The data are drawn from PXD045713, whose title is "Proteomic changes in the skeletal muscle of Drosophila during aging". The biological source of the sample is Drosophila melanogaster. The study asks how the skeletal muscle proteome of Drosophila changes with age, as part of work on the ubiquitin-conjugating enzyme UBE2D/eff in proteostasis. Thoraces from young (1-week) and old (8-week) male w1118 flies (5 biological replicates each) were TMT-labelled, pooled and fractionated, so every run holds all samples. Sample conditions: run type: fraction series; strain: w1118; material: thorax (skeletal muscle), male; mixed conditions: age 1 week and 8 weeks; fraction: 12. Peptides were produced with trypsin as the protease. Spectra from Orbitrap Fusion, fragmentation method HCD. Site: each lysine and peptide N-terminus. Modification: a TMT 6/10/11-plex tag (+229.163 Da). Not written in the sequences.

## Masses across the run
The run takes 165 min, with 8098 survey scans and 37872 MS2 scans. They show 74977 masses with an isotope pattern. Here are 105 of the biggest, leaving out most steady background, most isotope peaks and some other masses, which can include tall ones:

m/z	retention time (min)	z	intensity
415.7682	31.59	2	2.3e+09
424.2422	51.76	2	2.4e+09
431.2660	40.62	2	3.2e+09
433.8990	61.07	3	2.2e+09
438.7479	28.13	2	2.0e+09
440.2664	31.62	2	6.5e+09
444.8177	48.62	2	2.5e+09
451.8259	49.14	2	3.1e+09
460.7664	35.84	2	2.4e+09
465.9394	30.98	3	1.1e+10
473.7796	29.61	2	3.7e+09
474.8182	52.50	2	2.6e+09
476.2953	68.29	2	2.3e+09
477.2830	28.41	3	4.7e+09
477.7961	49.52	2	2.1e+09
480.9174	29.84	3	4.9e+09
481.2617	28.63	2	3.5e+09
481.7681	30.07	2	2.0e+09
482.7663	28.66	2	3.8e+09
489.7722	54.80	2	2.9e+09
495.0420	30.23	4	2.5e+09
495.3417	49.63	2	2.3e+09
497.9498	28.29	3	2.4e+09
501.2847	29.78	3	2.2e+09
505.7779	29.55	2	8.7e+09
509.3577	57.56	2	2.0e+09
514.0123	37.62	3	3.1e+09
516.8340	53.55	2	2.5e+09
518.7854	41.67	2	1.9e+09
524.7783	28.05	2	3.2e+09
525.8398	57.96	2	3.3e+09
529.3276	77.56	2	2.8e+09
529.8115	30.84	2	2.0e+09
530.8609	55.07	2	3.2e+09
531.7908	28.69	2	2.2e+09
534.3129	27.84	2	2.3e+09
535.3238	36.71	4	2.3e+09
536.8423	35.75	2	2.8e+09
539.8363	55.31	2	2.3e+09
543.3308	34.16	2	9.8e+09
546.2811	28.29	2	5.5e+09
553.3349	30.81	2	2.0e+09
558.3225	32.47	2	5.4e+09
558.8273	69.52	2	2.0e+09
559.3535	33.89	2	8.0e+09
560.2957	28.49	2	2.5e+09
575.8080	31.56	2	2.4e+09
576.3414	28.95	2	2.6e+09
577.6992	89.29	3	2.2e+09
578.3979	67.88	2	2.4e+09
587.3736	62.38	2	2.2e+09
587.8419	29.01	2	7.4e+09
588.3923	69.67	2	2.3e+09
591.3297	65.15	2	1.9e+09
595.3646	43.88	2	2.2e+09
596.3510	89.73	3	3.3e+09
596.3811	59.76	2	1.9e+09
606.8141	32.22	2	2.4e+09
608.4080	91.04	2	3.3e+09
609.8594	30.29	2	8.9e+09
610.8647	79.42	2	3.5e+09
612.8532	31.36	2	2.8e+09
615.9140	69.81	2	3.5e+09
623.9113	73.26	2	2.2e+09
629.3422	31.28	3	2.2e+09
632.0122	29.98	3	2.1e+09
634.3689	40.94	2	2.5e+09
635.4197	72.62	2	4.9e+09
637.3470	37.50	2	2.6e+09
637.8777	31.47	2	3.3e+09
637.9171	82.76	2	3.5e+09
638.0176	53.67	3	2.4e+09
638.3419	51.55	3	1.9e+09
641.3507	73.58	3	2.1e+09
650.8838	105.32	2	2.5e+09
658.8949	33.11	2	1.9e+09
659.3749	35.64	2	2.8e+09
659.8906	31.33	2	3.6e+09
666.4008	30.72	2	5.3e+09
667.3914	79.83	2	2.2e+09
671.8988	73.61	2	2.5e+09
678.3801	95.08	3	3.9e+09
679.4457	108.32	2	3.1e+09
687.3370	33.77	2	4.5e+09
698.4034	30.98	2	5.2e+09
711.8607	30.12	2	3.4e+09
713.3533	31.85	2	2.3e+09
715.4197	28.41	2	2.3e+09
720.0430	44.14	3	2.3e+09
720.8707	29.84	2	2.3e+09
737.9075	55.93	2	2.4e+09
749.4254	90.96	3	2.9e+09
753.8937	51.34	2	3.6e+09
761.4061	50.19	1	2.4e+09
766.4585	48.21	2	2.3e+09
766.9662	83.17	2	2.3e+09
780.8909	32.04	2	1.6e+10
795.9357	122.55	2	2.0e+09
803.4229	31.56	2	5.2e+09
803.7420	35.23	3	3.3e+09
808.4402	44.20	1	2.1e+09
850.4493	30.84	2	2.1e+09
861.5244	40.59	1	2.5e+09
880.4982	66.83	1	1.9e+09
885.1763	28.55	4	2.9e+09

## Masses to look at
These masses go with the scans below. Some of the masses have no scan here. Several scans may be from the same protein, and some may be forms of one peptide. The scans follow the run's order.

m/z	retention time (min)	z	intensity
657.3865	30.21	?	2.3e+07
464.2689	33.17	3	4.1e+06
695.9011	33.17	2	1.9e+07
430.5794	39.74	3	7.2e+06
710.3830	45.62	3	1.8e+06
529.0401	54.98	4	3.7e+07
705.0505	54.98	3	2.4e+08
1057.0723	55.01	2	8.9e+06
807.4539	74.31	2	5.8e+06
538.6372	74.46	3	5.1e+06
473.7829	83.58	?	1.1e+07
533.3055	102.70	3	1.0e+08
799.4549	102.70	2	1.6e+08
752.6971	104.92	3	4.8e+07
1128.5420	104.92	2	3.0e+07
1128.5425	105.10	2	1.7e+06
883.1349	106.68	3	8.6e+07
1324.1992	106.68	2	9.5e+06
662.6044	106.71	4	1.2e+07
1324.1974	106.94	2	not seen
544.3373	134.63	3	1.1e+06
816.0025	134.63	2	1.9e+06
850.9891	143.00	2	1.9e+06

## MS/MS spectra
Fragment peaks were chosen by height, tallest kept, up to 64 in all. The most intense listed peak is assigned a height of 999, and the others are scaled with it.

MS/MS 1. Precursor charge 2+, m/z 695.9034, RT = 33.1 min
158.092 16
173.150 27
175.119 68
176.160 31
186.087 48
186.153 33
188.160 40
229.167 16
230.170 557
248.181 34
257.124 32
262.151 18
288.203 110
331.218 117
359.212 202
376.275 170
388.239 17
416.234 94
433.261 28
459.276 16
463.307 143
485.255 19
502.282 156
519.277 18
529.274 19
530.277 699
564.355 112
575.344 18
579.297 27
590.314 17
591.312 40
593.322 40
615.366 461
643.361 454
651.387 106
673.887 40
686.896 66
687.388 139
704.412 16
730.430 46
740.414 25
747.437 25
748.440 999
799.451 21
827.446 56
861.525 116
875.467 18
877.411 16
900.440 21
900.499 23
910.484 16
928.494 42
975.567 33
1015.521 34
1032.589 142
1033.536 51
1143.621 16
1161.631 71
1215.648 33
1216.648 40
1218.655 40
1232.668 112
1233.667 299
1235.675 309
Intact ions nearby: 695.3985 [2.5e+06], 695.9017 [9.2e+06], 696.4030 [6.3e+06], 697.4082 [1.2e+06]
Assigned peaks: 376.275 is y1, 463.307 is y2, 564.355 is y3, 651.387 is y4, 748.440 is y5, 861.525 is y6, 975.567 is y7, 1032.589 is y8, 359.212 is b1, 416.234 is b2, 530.277 is b3, 643.361 is b4, 740.414 is b5, 827.446 is b6, 928.494 is b7, 1015.521 is b8, 730.430 is y5-H2O, 910.484 is b7-H2O, 331.218 is a1, 388.239 is a2, 502.282 is a3, 615.366 is a4, 799.451 is a6, 900.499 is a7, 686.896 is precursor-H2O++, 687.388 is precursor-NH3++, 230.170 is cleaved tag
Interpretation: EGNLPSTSK (0.99)
Source protein: Diacylglycerol kinase (Dmel\CG31140, A0A0B4KHZ4)

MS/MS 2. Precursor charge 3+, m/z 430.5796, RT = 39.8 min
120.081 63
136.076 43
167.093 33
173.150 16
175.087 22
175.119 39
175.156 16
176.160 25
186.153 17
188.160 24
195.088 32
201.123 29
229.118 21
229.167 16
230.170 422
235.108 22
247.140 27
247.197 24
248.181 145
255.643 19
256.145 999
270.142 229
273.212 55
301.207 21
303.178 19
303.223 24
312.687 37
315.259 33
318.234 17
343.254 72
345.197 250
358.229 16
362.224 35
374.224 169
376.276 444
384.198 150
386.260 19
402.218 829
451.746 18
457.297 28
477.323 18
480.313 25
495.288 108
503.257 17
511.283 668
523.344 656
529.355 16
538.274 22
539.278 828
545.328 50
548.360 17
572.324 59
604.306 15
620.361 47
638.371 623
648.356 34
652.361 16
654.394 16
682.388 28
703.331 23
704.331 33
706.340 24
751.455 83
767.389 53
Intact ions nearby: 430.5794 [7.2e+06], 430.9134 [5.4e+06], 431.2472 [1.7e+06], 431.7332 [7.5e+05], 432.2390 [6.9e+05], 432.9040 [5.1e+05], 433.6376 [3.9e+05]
Assigned peaks: 376.276 is y1, 523.344 is y2, 638.371 is y3, 751.455 is y4, 345.197 is b1, 402.218 is b2, 539.278 is b3, 270.142 is b3++, 652.361 is b4, 767.389 is b5, 384.198 is b5++, 620.361 is y3-H2O, 374.224 is a2, 511.283 is a3, 167.093 is int. GH-CO, 195.088 is int. GH, 201.123 is int. ID-CO, 229.118 is int. ID, 120.081 is F immonium, 230.170 is cleaved tag
Interpretation: DGHIDFK (0.99)
Source protein: Ubiquitin carboxyl-terminal hydrolase 32 (Usp32, M9PD06)

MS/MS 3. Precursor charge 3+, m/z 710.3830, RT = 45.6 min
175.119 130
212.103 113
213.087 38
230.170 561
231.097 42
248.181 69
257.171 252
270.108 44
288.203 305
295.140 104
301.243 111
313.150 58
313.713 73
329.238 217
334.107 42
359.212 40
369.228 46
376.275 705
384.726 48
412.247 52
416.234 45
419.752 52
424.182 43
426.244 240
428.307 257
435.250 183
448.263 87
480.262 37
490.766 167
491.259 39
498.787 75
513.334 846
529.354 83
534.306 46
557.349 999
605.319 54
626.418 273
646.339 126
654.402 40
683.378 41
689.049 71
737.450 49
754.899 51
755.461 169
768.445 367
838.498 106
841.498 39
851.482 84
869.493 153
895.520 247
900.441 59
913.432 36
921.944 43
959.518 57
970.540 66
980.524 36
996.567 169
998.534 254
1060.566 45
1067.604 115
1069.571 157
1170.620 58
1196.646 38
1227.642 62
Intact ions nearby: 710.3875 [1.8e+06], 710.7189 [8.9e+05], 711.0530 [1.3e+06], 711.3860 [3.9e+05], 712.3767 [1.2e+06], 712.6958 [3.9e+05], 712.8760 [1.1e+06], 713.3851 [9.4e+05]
Assigned peaks: 376.275 is y1, 513.334 is y2, 257.171 is y2++, 626.418 is y3, 313.713 is y3++, 755.461 is y4, 959.518 is y6, 480.262 is y6++, 1060.566 is y7, 329.238 is b1, 428.307 is b2, 557.349 is b3, 654.402 is b4, 768.445 is b5, 869.493 is b6, 998.534 is b7, 1069.571 is b8, 1170.620 is b9, 1227.642 is b10, 737.450 is y4-H2O, 369.228 is y4-H2O++, 838.498 is y5-CH4SO, 895.520 is y6-CH4SO, 448.263 is y6-CH4SO++, 996.567 is y7-CH4SO, 1067.604 is y8-CH4SO, 1196.646 is y9-CH4SO, 851.482 is b6-H2O, 980.524 is b7-H2O, 301.243 is a1, 529.354 is a3, 841.498 is a6, 970.540 is a7, 689.049 is precursor-CH4SO+++, 212.103 is int. PN, 213.087 is int. TE-H2O, 231.097 is int. TE, 295.140 is int. PNT-H2O, 313.150 is int. PNT, 334.107 is int. GM(+15.99)E, 230.170 is cleaved tag
Interpretation: VVEPNTEATGM(+15.99)ELHK (0.99)
Source protein: Mitochondrial import inner membrane translocase subunit TIM44 (CG11779-RA, H5V8E8)

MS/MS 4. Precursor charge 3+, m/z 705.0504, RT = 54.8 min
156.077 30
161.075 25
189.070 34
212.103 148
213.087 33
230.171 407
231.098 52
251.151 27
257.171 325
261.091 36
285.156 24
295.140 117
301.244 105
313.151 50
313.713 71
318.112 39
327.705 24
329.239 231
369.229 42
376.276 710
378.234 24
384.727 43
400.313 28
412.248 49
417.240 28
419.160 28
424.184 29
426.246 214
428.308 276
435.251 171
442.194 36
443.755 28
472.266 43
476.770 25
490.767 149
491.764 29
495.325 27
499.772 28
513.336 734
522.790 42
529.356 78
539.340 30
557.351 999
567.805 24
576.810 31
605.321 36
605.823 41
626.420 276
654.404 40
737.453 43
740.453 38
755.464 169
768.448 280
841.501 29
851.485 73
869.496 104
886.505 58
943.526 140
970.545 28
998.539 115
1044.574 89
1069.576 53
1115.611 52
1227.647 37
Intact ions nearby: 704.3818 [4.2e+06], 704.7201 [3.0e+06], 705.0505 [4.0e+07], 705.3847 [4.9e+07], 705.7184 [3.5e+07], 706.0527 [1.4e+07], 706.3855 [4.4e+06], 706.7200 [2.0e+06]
Compared with scan 3, the neutral mass is about 16.00 Da lighter. Shared peaks include scan 3's b8, b10, y1, y2, y2++, y3, y3++ and y4. Shifted by that mass, divided by the ion's charge: that scan's y6 to 943.526, y6++ to 472.266, y7 to 1044.574.
Assigned peaks: 376.276 is y1, 513.336 is y2, 257.171 is y2++, 626.420 is y3, 313.713 is y3++, 755.464 is y4, 378.234 is y4++, 886.505 is y5, 443.755 is y5++, 943.526 is y6, 472.266 is y6++, 1044.574 is y7, 522.790 is y7++, 1115.611 is y8, 329.239 is b1, 428.308 is b2, 557.351 is b3, 654.404 is b4, 768.448 is b5, 869.496 is b6, 998.539 is b7, 1069.576 is b8, 1227.647 is b10, 495.325 is y2-H2O, 737.453 is y4-H2O, 369.229 is y4-H2O++, 539.340 is b3-H2O, 851.485 is b6-H2O, 301.244 is a1, 400.313 is a2, 529.356 is a3, 740.453 is a5, 841.501 is a6, 970.545 is a7, 161.075 is int. GM-CO, 189.070 is int. GM, 212.103 is int. PN, 213.087 is int. TE-H2O, 231.098 is int. TE, 251.151 is int. LH, 261.091 is int. ME, 295.140 is int. PNT-H2O, 313.151 is int. PNT, 318.112 is int. GME, 419.160 is int. TGME, 442.194 is int. EPNT, 230.171 is cleaved tag
Interpretation: VVEPNTEATGMELHK (0.99)
Source protein: Mitochondrial import inner membrane translocase subunit TIM44 (CG11779-RA, H5V8E8)

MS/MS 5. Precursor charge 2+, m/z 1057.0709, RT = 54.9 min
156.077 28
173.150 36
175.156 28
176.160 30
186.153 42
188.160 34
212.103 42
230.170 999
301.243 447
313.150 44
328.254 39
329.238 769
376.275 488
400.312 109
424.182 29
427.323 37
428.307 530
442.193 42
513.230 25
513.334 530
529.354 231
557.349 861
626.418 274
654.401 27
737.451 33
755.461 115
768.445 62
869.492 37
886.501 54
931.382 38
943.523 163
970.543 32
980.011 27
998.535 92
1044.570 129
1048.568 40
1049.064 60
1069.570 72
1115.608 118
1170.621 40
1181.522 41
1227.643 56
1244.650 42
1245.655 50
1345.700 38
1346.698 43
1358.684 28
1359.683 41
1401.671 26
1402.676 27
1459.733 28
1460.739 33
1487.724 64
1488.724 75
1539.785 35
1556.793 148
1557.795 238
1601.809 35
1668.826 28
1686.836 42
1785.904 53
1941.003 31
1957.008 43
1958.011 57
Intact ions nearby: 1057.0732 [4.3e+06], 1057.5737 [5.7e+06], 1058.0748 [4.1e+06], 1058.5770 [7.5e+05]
The same neutral mass as scan 4, at another charge and at about the same time. The peaks in common include scan 4's y1, y2, y3, y4, y5, y6, y7 and y8.
Assigned peaks: 376.275 is y1, 513.334 is y2, 626.418 is y3, 755.461 is y4, 886.501 is y5, 943.523 is y6, 1044.570 is y7, 1115.608 is y8, 1244.650 is y9, 1345.700 is y10, 1459.733 is y11, 1556.793 is y12, 329.238 is b1, 428.307 is b2, 557.349 is b3, 654.401 is b4, 768.445 is b5, 869.492 is b6, 998.535 is b7, 1069.570 is b8, 1170.621 is b9, 1227.643 is b10, 1358.684 is b11, 1487.724 is b12, 737.451 is y4-H2O, 301.243 is a1, 400.312 is a2, 529.354 is a3, 970.543 is a7, 212.103 is int. PN, 313.150 is int. PNT, 442.193 is int. EPNT, 513.230 is int. PNTEA, 230.170 is cleaved tag, 1245.655 is y9 M+1, 1346.698 is y10 M+1, 1359.683 is b11 M+1, 1460.739 is y11 M+1, 1488.724 is b12 M+1, 1557.795 is y12 M+1
Interpretation: VVEPNTEATGMELHK (0.99)
Source protein: Mitochondrial import inner membrane translocase subunit TIM44 (CG11779-RA, H5V8E8)

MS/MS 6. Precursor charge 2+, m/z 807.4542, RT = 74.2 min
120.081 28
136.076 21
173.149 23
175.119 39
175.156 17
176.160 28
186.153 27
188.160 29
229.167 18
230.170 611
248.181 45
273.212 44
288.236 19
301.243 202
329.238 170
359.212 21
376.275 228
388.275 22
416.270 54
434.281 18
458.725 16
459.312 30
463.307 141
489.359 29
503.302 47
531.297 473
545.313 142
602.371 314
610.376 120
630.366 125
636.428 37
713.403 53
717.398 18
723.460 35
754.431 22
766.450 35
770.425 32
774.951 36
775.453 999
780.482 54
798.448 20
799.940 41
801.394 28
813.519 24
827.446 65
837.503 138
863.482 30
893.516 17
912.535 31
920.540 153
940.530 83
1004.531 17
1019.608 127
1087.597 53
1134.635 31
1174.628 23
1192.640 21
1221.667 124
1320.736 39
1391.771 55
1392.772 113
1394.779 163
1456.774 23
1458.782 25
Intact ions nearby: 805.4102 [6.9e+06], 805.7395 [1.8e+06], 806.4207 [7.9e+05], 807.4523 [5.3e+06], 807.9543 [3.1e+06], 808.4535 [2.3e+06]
Assigned peaks: 376.275 is y1, 463.307 is y2, 610.376 is y3, 723.460 is y4, 780.482 is y5, 837.503 is y6, 329.238 is b1, 416.270 is b2, 531.297 is b3, 630.366 is b4, 1004.531 is b8, 920.540 is y7-CH4SO, 1019.608 is y8-CH4SO, 1134.635 is y9-CH4SO, 1221.667 is y10-CH4SO, 713.403 is b5-CH4SO, 770.425 is b6-CH4SO, 827.446 is b7-CH4SO, 940.530 is b8-CH4SO, 1087.597 is b9-CH4SO, 1174.628 is b10-CH4SO, 301.243 is a1, 388.275 is a2, 503.302 is a3, 602.371 is a4, 775.453 is precursor-CH4SO++, 798.448 is precursor-H2O++, 120.081 is F immonium, 230.170 is cleaved tag
Interpretation: VSDVM(+15.99)GGLFSK (0.99)
Source protein: Mitochondrial import inner membrane translocase subunit TIM44 (CG11779-RA, H5V8E8)

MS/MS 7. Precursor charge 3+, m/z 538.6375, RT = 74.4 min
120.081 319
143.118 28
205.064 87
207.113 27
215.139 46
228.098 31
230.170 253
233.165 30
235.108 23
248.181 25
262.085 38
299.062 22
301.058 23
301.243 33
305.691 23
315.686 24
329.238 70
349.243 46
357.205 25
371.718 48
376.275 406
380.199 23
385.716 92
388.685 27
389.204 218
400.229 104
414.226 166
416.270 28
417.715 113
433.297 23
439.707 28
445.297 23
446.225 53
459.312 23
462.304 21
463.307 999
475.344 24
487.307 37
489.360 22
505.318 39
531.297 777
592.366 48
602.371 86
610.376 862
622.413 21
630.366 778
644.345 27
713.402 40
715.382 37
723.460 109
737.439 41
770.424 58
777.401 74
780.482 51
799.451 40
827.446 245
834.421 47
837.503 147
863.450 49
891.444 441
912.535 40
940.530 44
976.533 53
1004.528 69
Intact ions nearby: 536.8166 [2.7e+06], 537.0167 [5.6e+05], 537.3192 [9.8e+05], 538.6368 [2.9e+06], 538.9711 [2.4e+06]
Same neutral mass as scan 6, in a different charge state and at about the same time. Shared peaks include scan 6's b4, b8, y1, y2, y3, y4, y5 and y6.
Assigned peaks: 376.275 is y1, 463.307 is y2, 610.376 is y3, 305.691 is y3++, 723.460 is y4, 780.482 is y5, 837.503 is y6, 329.238 is b1, 416.270 is b2, 531.297 is b3, 630.366 is b4, 777.401 is b5, 834.421 is b6, 891.444 is b7, 1004.528 is b8, 445.297 is y2-H2O, 592.366 is y3-H2O, 713.402 is b5-CH4SO, 770.424 is b6-CH4SO, 827.446 is b7-CH4SO, 940.530 is b8-CH4SO, 301.243 is a1, 602.371 is a4, 863.450 is a7, 976.533 is a8, 205.064 is int. M(+15.99)G, 207.113 is int. FS-CO, 235.108 is int. FS, 262.085 is int. M(+15.99)GG, 120.081 is F immonium, 230.170 is cleaved tag
Interpretation: VSDVM(+15.99)GGLFSK (0.99)
Source protein: Mitochondrial import inner membrane translocase subunit TIM44 (CG11779-RA, H5V8E8)

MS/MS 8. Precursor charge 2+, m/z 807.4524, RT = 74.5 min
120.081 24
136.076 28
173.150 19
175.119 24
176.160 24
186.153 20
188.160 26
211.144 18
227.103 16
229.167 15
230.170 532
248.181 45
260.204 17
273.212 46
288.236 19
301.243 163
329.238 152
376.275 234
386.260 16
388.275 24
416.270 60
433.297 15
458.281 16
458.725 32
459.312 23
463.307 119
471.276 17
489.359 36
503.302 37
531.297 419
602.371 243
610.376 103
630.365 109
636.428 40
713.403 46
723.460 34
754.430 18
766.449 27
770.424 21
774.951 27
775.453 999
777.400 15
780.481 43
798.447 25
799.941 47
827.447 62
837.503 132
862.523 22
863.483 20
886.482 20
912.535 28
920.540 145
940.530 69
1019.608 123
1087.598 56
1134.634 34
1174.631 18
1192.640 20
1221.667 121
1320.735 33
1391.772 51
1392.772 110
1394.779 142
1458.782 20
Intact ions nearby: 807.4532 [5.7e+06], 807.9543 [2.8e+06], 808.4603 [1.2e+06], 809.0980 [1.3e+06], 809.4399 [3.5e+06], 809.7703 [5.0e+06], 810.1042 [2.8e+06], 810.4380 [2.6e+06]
The same neutral mass as scan 7, at another charge and at about the same time. The peaks in common include that scan's b4, b5, y1, y2, y3, y4, y5 and y6.
Assigned peaks: 376.275 is y1, 463.307 is y2, 610.376 is y3, 723.460 is y4, 780.481 is y5, 837.503 is y6, 329.238 is b1, 416.270 is b2, 531.297 is b3, 630.365 is b4, 777.400 is b5, 920.540 is y7-CH4SO, 1019.608 is y8-CH4SO, 1134.634 is y9-CH4SO, 1221.667 is y10-CH4SO, 713.403 is b5-CH4SO, 770.424 is b6-CH4SO, 827.447 is b7-CH4SO, 940.530 is b8-CH4SO, 1087.598 is b9-CH4SO, 1174.631 is b10-CH4SO, 301.243 is a1, 388.275 is a2, 503.302 is a3, 602.371 is a4, 775.453 is precursor-CH4SO++, 798.447 is precursor-H2O++, 120.081 is F immonium, 230.170 is cleaved tag
Interpretation: VSDVM(+15.99)GGLFSK (0.99)
Source protein: Mitochondrial import inner membrane translocase subunit TIM44 (CG11779-RA, H5V8E8)

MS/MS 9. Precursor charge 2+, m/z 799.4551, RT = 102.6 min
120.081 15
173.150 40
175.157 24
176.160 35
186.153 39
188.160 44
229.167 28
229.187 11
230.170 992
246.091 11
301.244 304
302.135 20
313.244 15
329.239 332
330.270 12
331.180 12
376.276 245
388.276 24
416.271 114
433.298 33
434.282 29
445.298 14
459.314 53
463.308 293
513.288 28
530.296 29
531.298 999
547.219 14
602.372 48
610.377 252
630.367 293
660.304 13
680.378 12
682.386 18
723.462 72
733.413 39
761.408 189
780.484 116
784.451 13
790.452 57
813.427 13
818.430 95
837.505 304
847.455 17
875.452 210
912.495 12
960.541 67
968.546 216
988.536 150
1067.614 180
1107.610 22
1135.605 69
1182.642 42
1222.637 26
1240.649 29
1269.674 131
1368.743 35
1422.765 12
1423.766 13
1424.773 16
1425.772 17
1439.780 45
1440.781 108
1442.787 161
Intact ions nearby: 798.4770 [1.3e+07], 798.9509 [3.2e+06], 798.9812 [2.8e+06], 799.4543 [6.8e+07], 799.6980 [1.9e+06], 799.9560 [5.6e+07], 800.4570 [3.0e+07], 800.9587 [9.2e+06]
Relative to scan 8, the neutral mass is about 15.99 Da lighter. Shared peaks include scan 8's b3, b4, y1, y2, y3, y4, y5 and y6. Moved by the same mass: scan 8's b5 to 761.408.
Assigned peaks: 376.276 is y1, 463.308 is y2, 610.377 is y3, 723.462 is y4, 780.484 is y5, 837.505 is y6, 968.546 is y7, 1067.614 is y8, 1182.642 is y9, 1269.674 is y10, 329.239 is b1, 416.271 is b2, 531.298 is b3, 630.367 is b4, 761.408 is b5, 818.430 is b6, 875.452 is b7, 988.536 is b8, 1135.605 is b9, 1222.637 is b10, 445.298 is y2-H2O, 513.288 is b3-H2O, 301.244 is a1, 388.276 is a2, 602.372 is a4, 733.413 is a5, 847.455 is a7, 960.541 is a8, 1107.610 is a9, 790.452 is precursor-H2O++, 246.091 is int. MGG, 302.135 is int. SDV, 120.081 is F immonium, 230.170 is cleaved tag
Interpretation: VSDVMGGLFSK (0.99)
Source protein: Mitochondrial import inner membrane translocase subunit TIM44 (CG11779-RA, H5V8E8)

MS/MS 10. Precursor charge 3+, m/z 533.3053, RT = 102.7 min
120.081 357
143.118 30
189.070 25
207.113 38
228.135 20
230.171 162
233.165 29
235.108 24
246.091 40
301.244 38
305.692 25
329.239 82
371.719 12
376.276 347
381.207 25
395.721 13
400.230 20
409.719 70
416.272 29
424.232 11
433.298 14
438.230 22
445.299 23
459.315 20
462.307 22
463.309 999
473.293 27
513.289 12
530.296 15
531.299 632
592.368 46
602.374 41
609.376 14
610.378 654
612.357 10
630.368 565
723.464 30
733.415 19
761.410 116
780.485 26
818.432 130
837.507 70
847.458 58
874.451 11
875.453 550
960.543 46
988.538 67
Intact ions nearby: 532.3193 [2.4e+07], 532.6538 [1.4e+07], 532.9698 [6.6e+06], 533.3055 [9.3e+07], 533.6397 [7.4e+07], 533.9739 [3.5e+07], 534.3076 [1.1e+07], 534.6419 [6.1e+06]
Same neutral mass as scan 9, at another charge and at about the same time. The peaks in common include that scan's b7, b8, y1, y2, y3, y4, y5 and y6.
Assigned peaks: 376.276 is y1, 463.309 is y2, 610.378 is y3, 305.692 is y3++, 723.464 is y4, 780.485 is y5, 837.507 is y6, 329.239 is b1, 416.272 is b2, 531.299 is b3, 630.368 is b4, 761.410 is b5, 818.432 is b6, 875.453 is b7, 988.538 is b8, 445.299 is y2-H2O, 592.368 is y3-H2O, 513.289 is b3-H2O, 612.357 is b4-H2O, 301.244 is a1, 602.374 is a4, 733.415 is a5, 847.458 is a7, 960.543 is a8, 189.070 is int. MG, 207.113 is int. FS-CO, 228.135 is int. GGL, 235.108 is int. FS, 246.091 is int. MGG, 120.081 is F immonium, 230.171 is cleaved tag
Interpretation: VSDVMGGLFSK (0.99)
Source protein: Mitochondrial import inner membrane translocase subunit TIM44 (CG11779-RA, H5V8E8)

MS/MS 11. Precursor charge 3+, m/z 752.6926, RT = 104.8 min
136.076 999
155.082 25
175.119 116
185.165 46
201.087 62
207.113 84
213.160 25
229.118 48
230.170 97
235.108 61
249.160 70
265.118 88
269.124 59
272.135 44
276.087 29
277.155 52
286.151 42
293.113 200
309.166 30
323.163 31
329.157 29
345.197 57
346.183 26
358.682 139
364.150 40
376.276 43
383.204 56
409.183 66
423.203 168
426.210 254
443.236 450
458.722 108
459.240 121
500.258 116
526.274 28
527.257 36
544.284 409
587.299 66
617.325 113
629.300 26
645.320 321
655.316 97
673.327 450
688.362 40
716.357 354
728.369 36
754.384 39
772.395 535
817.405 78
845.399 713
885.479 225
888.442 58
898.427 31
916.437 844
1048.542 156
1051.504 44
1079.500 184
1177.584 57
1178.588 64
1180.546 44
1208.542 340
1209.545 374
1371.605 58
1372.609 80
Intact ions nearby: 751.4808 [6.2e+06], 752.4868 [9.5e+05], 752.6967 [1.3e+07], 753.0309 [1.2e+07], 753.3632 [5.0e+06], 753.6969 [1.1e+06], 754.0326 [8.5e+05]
Assigned peaks: 175.119 is y1, 346.183 is y3, 443.236 is y4, 544.284 is y5, 673.327 is y6, 772.395 is y7, 885.479 is y8, 1048.542 is y9, 1177.584 is y10, 345.197 is b1, 459.240 is b2, 645.320 is b3, 716.357 is b4, 845.399 is b5, 916.437 is b6, 1079.500 is b7, 1208.542 is b8, 1371.605 is b9, 272.135 is y2-NH3, 329.157 is y3-NH3, 426.210 is y4-NH3, 526.274 is y5-H2O, 527.257 is y5-NH3, 655.316 is y6-H2O, 754.384 is y7-H2O, 898.427 is b6-H2O, 617.325 is a3, 688.362 is a4, 817.405 is a5, 888.442 is a6, 1051.504 is a7, 1180.546 is a8, 155.082 is int. PG, 185.165 is int. LV-CO, 201.087 is int. AE, 207.113 is int. AY-CO, 213.160 is int. LV, 229.118 is int. VE, 235.108 is int. AY, 249.160 is int. YL-CO, 265.118 is int. YE-CO, 269.124 is int. PGN, 277.155 is int. YL, 293.113 is int. YE, 364.150 is int. EAY, 136.076 is Y immonium, 230.170 is cleaved tag, 1178.588 is y10 M+1, 1209.545 is b8 M+1, 1372.609 is b9 M+1
Interpretation: DNWAEAYEYLVETPGNR (0.90)
Source protein: Carnitine O-Acetyl-Transferase, isoform A (CRAT, Q9VI16)

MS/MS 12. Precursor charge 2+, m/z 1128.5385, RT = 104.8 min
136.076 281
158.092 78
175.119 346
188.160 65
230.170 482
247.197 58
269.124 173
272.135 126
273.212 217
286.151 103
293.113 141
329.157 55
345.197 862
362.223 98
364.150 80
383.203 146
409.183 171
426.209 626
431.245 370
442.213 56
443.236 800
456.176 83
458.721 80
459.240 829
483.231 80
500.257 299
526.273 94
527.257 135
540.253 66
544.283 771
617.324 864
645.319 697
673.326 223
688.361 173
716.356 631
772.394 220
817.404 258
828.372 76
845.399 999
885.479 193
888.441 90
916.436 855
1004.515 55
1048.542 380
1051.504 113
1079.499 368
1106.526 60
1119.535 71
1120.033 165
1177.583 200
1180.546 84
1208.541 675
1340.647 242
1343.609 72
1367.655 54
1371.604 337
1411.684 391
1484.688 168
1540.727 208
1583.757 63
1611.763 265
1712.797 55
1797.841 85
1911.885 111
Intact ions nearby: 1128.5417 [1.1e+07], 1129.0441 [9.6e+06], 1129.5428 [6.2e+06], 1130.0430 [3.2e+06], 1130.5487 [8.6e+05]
The same neutral mass as scan 11, in a different charge state and at about the same time. Shared peaks include that scan's y1, y4, y5, y6, y7, y8, y9 and y10.
Assigned peaks: 175.119 is y1, 443.236 is y4, 544.283 is y5, 673.326 is y6, 772.394 is y7, 885.479 is y8, 1048.542 is y9, 1177.583 is y10, 1340.647 is y11, 1411.684 is y12, 1540.727 is y13, 1611.763 is y14, 1797.841 is y15, 1911.885 is y16, 345.197 is b1, 459.240 is b2, 645.319 is b3, 716.356 is b4, 845.399 is b5, 916.436 is b6, 1079.499 is b7, 1208.541 is b8, 1371.604 is b9, 1484.688 is b10, 1583.757 is b11, 1712.797 is b12, 158.092 is y1-NH3, 272.135 is y2-NH3, 329.157 is y3-NH3, 426.209 is y4-NH3, 526.273 is y5-H2O, 527.257 is y5-NH3, 442.213 is b2-NH3, 828.372 is b5-NH3, 431.245 is a2, 617.324 is a3, 688.361 is a4, 817.404 is a5, 888.441 is a6, 1051.504 is a7, 1180.546 is a8, 1343.609 is a9, 1119.535 is precursor-H2O++, 1120.033 is precursor-NH3++, 269.124 is int. PGN, 293.113 is int. YE, 364.150 is int. EAY, 456.176 is int. YEY, 136.076 is Y immonium, 230.170 is cleaved tag
Interpretation: DNWAEAYEYLVETPGNR (0.99)
Source protein: Carnitine O-Acetyl-Transferase, isoform A (CRAT, Q9VI16)

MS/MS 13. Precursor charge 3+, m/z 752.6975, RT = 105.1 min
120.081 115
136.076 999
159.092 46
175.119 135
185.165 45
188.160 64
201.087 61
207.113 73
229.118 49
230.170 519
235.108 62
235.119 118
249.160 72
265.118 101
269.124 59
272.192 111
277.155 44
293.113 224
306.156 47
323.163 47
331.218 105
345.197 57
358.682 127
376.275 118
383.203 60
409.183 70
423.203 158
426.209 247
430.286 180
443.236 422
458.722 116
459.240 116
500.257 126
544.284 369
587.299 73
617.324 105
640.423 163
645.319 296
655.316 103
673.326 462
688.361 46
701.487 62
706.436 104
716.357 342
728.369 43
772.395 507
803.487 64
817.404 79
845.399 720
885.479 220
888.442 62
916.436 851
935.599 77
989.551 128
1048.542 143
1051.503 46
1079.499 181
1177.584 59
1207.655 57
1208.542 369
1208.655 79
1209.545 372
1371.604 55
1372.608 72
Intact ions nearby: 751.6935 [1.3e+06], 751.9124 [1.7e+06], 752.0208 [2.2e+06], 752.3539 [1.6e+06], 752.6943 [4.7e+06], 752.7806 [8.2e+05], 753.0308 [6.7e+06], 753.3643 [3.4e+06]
The same neutral mass as scan 12, in a different charge state and at about the same time. Recurring here: scan 12's y1, y4, y5, y6, y7, y8, y9 and y10.
Assigned peaks: 175.119 is y1, 443.236 is y4, 544.284 is y5, 673.326 is y6, 772.395 is y7, 885.479 is y8, 1048.542 is y9, 1177.584 is y10, 345.197 is b1, 459.240 is b2, 645.319 is b3, 716.357 is b4, 845.399 is b5, 916.436 is b6, 1079.499 is b7, 1208.542 is b8, 1371.604 is b9, 426.209 is y4-NH3, 655.316 is y6-H2O, 617.324 is a3, 688.361 is a4, 817.404 is a5, 888.442 is a6, 1051.503 is a7, 201.087 is int. AE, 207.113 is int. AY-CO, 229.118 is int. VE, 235.108 is int. AY, 249.160 is int. YL-CO, 265.118 is int. YE-CO, 269.124 is int. PGN, 277.155 is int. YL, 293.113 is int. YE, 136.076 is Y immonium, 159.092 is W immonium, 230.170 is cleaved tag, 1209.545 is b8 M+1, 1372.608 is b9 M+1
Interpretation: DNWAEAYEYLVETPGNR (0.99)
Source protein: Carnitine O-Acetyl-Transferase, isoform A (CRAT, Q9VI16)

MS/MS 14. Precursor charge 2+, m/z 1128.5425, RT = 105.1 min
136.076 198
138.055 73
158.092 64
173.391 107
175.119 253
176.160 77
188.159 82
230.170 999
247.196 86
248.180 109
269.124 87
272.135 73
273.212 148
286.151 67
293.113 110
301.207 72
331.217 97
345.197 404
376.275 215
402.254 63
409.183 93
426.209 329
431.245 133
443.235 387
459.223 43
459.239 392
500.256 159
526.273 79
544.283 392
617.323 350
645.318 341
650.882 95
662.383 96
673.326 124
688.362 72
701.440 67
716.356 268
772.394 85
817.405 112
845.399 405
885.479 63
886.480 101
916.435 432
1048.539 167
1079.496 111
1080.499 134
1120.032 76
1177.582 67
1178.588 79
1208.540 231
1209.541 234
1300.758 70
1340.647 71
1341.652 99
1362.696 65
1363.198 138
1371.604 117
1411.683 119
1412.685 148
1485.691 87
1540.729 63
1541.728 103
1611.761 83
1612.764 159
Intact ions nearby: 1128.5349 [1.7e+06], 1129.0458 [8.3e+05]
The same neutral mass as scan 13, in a different charge state and at about the same time. Shared peaks include that scan's y1, y4, y5, y6, y7, y8, y9 and y10.
Assigned peaks: 175.119 is y1, 443.235 is y4, 544.283 is y5, 673.326 is y6, 772.394 is y7, 885.479 is y8, 1048.539 is y9, 1177.582 is y10, 1340.647 is y11, 1411.683 is y12, 1540.729 is y13, 1611.761 is y14, 345.197 is b1, 459.239 is b2, 645.318 is b3, 716.356 is b4, 845.399 is b5, 916.435 is b6, 1079.496 is b7, 1208.540 is b8, 1371.604 is b9, 158.092 is y1-NH3, 272.135 is y2-NH3, 426.209 is y4-NH3, 526.273 is y5-H2O, 431.245 is a2, 617.323 is a3, 688.362 is a4, 817.405 is a5, 1120.032 is precursor-NH3++, 269.124 is int. PGN, 293.113 is int. YE, 136.076 is Y immonium, 230.170 is cleaved tag, 1080.499 is b7 M+1, 1178.588 is y10 M+1, 1209.541 is b8 M+1, 1341.652 is y11 M+1, 1412.685 is y12 M+1, 1541.728 is y13 M+1, 1612.764 is y14 M+1
Interpretation: DNWAEAYEYLVETPGNR (0.99)
Source protein: Carnitine O-Acetyl-Transferase, isoform A (CRAT, Q9VI16)

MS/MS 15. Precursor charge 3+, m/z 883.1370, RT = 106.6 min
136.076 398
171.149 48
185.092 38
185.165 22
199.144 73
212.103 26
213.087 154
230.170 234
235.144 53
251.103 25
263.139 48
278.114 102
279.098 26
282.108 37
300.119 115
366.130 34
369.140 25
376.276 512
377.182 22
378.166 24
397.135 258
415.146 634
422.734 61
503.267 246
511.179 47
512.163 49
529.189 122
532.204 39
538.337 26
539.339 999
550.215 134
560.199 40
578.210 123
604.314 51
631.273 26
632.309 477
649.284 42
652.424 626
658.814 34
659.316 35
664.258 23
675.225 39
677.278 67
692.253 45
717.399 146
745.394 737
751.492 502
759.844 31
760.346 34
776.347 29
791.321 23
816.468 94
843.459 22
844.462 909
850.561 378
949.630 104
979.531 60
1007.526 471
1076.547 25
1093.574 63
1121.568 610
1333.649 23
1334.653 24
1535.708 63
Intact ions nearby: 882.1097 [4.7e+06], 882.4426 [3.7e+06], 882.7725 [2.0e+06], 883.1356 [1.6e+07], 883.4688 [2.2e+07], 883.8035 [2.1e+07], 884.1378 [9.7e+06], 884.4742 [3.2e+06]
Assigned peaks: 376.276 is y1, 539.339 is y2, 652.424 is y3, 751.492 is y4, 850.561 is y5, 949.630 is y6, 503.267 is b3, 632.309 is b4, 745.394 is b5, 844.462 is b6, 1007.526 is b7, 1121.568 is b8, 1333.649 is b10, 1535.708 is b12, 604.314 is a4, 717.399 is a5, 816.468 is a6, 979.531 is a7, 1093.574 is a8, 171.149 is int. VV-CO, 185.092 is int. PD-CO, 199.144 is int. VV, 212.103 is int. NP, 213.087 is int. PD, 235.144 is int. VY-CO, 251.103 is int. DY-CO, 263.139 is int. VY, 278.114 is int. YN, 279.098 is int. DY, 282.108 is int. PDS-H2O, 300.119 is int. PDS, 366.130 is int. SDY, 377.182 is int. VYN, 378.166 is int. DYV, 415.146 is int. PDSD, 578.210 is int. PDSDY, 677.278 is int. PDSDYV, 136.076 is Y immonium, 230.170 is cleaved tag, 1334.653 is b10 M+1
Interpretation: GTDEIVYNPDSDYVVVIYK (0.99)
Source protein: Carnitine O-Acetyl-Transferase, isoform A (CRAT, Q9VI16)

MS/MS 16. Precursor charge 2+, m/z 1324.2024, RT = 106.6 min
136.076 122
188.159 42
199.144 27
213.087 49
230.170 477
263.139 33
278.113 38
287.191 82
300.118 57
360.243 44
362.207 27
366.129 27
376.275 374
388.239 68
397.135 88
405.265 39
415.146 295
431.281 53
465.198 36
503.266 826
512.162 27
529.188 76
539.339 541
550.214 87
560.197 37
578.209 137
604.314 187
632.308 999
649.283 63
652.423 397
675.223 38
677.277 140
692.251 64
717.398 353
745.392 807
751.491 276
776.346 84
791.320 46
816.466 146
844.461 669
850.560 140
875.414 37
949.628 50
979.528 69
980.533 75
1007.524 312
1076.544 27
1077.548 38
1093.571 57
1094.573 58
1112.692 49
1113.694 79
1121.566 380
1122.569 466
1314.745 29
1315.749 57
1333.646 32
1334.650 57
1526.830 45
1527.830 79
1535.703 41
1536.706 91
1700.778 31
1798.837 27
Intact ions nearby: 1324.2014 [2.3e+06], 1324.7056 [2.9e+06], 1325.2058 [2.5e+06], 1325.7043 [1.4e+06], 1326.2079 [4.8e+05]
The same neutral mass as scan 15, in a different charge state and at about the same time. The peaks in common include scan 15's b10, b12, y1, y2, y3, y4, y5 and y6.
Assigned peaks: 376.275 is y1, 539.339 is y2, 652.423 is y3, 751.491 is y4, 850.560 is y5, 949.628 is y6, 1112.692 is y7, 1314.745 is y9, 1526.830 is y11, 287.191 is b1, 388.239 is b2, 503.266 is b3, 632.308 is b4, 745.392 is b5, 844.461 is b6, 1007.524 is b7, 1121.566 is b8, 1333.646 is b10, 1535.703 is b12, 360.243 is a2, 604.314 is a4, 717.398 is a5, 816.466 is a6, 979.528 is a7, 1093.571 is a8, 199.144 is int. VV, 213.087 is int. PD, 263.139 is int. VY, 278.113 is int. YN, 300.118 is int. PDS, 362.207 is int. YVV, 366.129 is int. SDY, 415.146 is int. PDSD, 465.198 is int. SDYV, 578.209 is int. PDSDY, 677.277 is int. PDSDYV, 136.076 is Y immonium, 230.170 is cleaved tag, 980.533 is a7 M+1, 1094.573 is a8 M+1, 1122.569 is b8 M+1, 1527.830 is y11 M+1
Interpretation: GTDEIVYNPDSDYVVVIYK (0.99)
Source protein: Carnitine O-Acetyl-Transferase, isoform A (CRAT, Q9VI16)

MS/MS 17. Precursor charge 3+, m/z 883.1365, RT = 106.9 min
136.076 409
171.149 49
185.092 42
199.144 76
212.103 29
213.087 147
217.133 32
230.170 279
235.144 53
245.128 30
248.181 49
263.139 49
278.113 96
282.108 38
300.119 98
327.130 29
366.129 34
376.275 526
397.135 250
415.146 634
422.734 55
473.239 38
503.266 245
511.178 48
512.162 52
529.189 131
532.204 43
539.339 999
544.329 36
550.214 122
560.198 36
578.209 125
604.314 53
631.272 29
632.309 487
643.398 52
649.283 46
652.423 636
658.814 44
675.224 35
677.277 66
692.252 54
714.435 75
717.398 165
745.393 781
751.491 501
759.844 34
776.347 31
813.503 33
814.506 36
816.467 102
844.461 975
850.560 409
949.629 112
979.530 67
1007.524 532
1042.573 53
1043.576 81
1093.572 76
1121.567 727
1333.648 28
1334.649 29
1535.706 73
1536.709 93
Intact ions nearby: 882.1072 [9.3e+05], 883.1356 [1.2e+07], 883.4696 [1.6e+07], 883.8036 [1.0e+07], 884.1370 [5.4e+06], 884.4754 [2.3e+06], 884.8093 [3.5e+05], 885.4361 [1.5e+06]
Same precursor as scan 15 and at about the same time. Shared peaks include that scan's b10, b12, y1, y2, y3, y4, y5 and y6.
Assigned peaks: 376.275 is y1, 539.339 is y2, 652.423 is y3, 751.491 is y4, 850.560 is y5, 949.629 is y6, 503.266 is b3, 632.309 is b4, 745.393 is b5, 844.461 is b6, 1007.524 is b7, 1121.567 is b8, 1333.648 is b10, 1535.706 is b12, 604.314 is a4, 717.398 is a5, 816.467 is a6, 979.530 is a7, 1093.572 is a8, 171.149 is int. VV-CO, 185.092 is int. PD-CO, 199.144 is int. VV, 212.103 is int. NP, 213.087 is int. PD, 235.144 is int. VY-CO, 263.139 is int. VY, 278.113 is int. YN, 282.108 is int. PDS-H2O, 300.119 is int. PDS, 327.130 is int. NPD, 366.129 is int. SDY, 415.146 is int. PDSD, 578.209 is int. PDSDY, 677.277 is int. PDSDYV, 136.076 is Y immonium, 230.170 is cleaved tag, 1334.649 is b10 M+1, 1536.709 is b12 M+1
Interpretation: GTDEIVYNPDSDYVVVIYK (0.99)
Source protein: Carnitine O-Acetyl-Transferase, isoform A (CRAT, Q9VI16)

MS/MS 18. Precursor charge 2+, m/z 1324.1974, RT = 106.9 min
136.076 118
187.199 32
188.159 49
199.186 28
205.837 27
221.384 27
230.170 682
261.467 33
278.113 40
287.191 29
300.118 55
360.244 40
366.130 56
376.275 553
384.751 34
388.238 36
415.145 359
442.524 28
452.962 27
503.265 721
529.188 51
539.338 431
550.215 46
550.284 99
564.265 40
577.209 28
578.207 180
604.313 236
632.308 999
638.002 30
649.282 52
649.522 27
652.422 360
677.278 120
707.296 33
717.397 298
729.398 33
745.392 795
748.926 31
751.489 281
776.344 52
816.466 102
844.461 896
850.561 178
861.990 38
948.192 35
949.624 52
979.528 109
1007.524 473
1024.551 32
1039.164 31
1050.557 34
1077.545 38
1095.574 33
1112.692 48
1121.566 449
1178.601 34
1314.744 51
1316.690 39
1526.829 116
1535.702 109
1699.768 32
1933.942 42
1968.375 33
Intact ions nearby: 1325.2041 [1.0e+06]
The same neutral mass as scan 17, in a different charge state and at about the same time. The peaks in common include that scan's b8, b12, y1, y2, y3, y4, y5 and y6.
Assigned peaks: 376.275 is y1, 539.338 is y2, 652.422 is y3, 751.489 is y4, 850.561 is y5, 949.624 is y6, 1112.692 is y7, 1314.744 is y9, 1526.829 is y11, 287.191 is b1, 388.238 is b2, 503.265 is b3, 632.308 is b4, 745.392 is b5, 844.461 is b6, 1007.524 is b7, 1121.566 is b8, 1535.702 is b12, 360.244 is a2, 604.313 is a4, 717.397 is a5, 816.466 is a6, 979.528 is a7, 278.113 is int. YN, 300.118 is int. PDS, 366.130 is int. SDY, 415.145 is int. PDSD, 578.207 is int. PDSDY, 677.278 is int. PDSDYV, 136.076 is Y immonium, 230.170 is cleaved tag
Interpretation: GTDEIVYNPDSDYVVVIYK (0.99)
Source protein: Carnitine O-Acetyl-Transferase, isoform A (CRAT, Q9VI16)

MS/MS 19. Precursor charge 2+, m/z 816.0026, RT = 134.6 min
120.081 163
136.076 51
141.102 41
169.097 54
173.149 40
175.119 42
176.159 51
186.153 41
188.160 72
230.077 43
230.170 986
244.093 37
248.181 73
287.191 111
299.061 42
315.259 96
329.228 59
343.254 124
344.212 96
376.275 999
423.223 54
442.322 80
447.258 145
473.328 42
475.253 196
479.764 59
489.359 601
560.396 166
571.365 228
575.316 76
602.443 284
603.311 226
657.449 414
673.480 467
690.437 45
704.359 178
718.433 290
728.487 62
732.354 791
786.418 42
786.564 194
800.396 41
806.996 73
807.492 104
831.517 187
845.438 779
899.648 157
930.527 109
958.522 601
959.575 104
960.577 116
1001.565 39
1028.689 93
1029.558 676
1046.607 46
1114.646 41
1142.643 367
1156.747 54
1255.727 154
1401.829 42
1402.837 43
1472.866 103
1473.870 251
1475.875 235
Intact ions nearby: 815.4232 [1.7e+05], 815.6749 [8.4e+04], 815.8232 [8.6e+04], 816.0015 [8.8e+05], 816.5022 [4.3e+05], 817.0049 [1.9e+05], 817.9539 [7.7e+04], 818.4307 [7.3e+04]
Assigned peaks: 376.275 is y1, 489.359 is y2, 602.443 is y3, 673.480 is y4, 786.564 is y5, 899.648 is y6, 1028.689 is y7, 1156.747 is y8, 287.191 is b1, 344.212 is b2, 475.253 is b3, 603.311 is b4, 732.354 is b5, 845.438 is b6, 958.522 is b7, 1029.558 is b8, 1142.643 is b9, 1255.727 is b10, 447.258 is a3, 575.316 is a4, 704.359 is a5, 930.527 is a7, 1001.565 is a8, 1114.646 is a9, 806.996 is precursor-H2O++, 807.492 is precursor-NH3++, 230.170 is cleaved tag
Interpretation: GGMQELIALIK (0.99)
Source protein: Replication factor C subunit 1 (Gnf1, P35600)

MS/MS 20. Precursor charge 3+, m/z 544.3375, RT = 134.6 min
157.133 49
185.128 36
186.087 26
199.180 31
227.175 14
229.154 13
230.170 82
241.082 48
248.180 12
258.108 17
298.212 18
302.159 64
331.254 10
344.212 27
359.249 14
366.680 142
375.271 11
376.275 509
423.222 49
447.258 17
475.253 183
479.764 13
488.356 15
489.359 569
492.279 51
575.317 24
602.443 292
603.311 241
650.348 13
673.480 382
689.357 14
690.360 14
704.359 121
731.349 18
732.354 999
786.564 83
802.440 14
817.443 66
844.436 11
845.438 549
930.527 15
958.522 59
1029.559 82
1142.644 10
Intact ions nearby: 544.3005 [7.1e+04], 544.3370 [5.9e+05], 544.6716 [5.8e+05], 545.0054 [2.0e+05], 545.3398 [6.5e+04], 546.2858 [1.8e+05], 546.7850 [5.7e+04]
The same neutral mass as scan 19, at another charge and at about the same time. The peaks in common include that scan's b7, b8, b9, y1, y2, y3, y4 and y5.
Assigned peaks: 376.275 is y1, 489.359 is y2, 602.443 is y3, 673.480 is y4, 786.564 is y5, 344.212 is b2, 475.253 is b3, 603.311 is b4, 732.354 is b5, 845.438 is b6, 958.522 is b7, 1029.559 is b8, 1142.644 is b9, 359.249 is y1-NH3, 447.258 is a3, 575.317 is a4, 704.359 is a5, 817.443 is a6, 930.527 is a7, 157.133 is int. IA-CO, 185.128 is int. IA, 199.180 is int. LI-CO, 227.175 is int. LI, 258.108 is int. QE, 298.212 is int. LIA, 230.170 is cleaved tag
Interpretation: GGMQELIALIK (0.99)
Source protein: Replication factor C subunit 1 (Gnf1, P35600)

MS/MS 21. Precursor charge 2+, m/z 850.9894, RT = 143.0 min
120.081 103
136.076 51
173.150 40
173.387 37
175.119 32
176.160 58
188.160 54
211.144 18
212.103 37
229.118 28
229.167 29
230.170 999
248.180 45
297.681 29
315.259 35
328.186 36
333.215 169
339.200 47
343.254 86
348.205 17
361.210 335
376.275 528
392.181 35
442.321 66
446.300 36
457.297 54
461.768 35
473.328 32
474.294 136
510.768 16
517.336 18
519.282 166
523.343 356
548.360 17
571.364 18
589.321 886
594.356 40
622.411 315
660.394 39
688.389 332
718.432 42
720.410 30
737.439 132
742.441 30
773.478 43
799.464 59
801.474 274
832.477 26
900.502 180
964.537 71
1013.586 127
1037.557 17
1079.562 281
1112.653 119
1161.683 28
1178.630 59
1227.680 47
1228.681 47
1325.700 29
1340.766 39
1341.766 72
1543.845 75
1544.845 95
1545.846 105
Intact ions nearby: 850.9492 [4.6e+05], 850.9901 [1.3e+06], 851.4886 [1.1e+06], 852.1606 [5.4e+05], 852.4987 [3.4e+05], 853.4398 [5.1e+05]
Assigned peaks: 376.275 is y1, 523.343 is y2, 622.411 is y3, 737.439 is y4, 900.502 is y5, 1013.586 is y6, 1112.653 is y7, 1227.680 is y8, 1340.766 is y9, 361.210 is b1, 474.294 is b2, 589.321 is b3, 688.389 is b4, 801.474 is b5, 964.537 is b6, 1079.562 is b7, 1178.630 is b8, 1325.700 is b9, 720.410 is y4-NH3, 333.215 is a1, 446.300 is a2, 660.394 is a4, 773.478 is a5, 229.118 is int. LD, 328.186 is int. LDV, 392.181 is int. LYD, 120.081 is F immonium, 136.076 is Y immonium, 230.170 is cleaved tag, 1228.681 is y8 M+1
Interpretation: MLDVLYDVFK (0.99)
Source protein: FI03275p (CG32164-RA, B5RIL6)

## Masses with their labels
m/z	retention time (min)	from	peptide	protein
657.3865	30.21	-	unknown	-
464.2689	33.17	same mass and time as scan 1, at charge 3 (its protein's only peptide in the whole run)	EGNLPSTSK	Diacylglycerol kinase (A0A0B4KHZ4) (rests on one peptide)
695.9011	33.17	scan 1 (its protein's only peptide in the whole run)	EGNLPSTSK	Diacylglycerol kinase (A0A0B4KHZ4) (rests on one peptide)
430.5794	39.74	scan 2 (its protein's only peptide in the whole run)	DGHIDFK	Usp32 (rests on one peptide)
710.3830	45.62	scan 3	VVEPNTEATGM(+15.99)ELHK	Mitochondrial import inner membrane translocase subunit TIM44 (H5V8E8)
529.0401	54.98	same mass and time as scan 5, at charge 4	VVEPNTEATGMELHK	Mitochondrial import inner membrane translocase subunit TIM44 (H5V8E8)
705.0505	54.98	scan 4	VVEPNTEATGMELHK	Mitochondrial import inner membrane translocase subunit TIM44 (H5V8E8)
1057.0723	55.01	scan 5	VVEPNTEATGMELHK	Mitochondrial import inner membrane translocase subunit TIM44 (H5V8E8)
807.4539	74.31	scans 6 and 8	VSDVM(+15.99)GGLFSK	Mitochondrial import inner membrane translocase subunit TIM44 (H5V8E8)
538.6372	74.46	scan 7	VSDVM(+15.99)GGLFSK	Mitochondrial import inner membrane translocase subunit TIM44 (H5V8E8)
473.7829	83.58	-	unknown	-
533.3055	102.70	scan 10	VSDVMGGLFSK	Mitochondrial import inner membrane translocase subunit TIM44 (H5V8E8)
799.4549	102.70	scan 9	VSDVMGGLFSK	Mitochondrial import inner membrane translocase subunit TIM44 (H5V8E8)
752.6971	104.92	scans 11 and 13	DNWAEAYEYLVETPGNR	CRAT
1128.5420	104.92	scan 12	DNWAEAYEYLVETPGNR	CRAT
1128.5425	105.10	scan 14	DNWAEAYEYLVETPGNR	CRAT
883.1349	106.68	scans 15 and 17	GTDEIVYNPDSDYVVVIYK	CRAT
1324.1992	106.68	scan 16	GTDEIVYNPDSDYVVVIYK	CRAT
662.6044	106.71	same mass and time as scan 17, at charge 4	GTDEIVYNPDSDYVVVIYK	CRAT
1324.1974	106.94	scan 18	GTDEIVYNPDSDYVVVIYK	CRAT
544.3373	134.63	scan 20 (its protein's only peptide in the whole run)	GGMQELIALIK	Gnf1 (rests on one peptide)
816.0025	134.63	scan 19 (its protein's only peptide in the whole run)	GGMQELIALIK	Gnf1 (rests on one peptide)
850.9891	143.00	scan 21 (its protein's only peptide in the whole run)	MLDVLYDVFK	FI03275p (B5RIL6) (rests on one peptide)

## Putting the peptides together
- Scans 3, 4, 5, 6, 7, 8, 9 and 10: 2 peptides of Mitochondrial import inner membrane translocase subunit TIM44 (CG11779-RA, H5V8E8). These scans cover residues 251-265 and 311-321 of its 480 residues.
- Scans 11, 12, 13, 14, 15, 16, 17 and 18: 2 peptides of Carnitine O-Acetyl-Transferase, isoform A (CRAT, Q9VI16). These scans cover residues 223-241 and 289-305 of its 662 residues.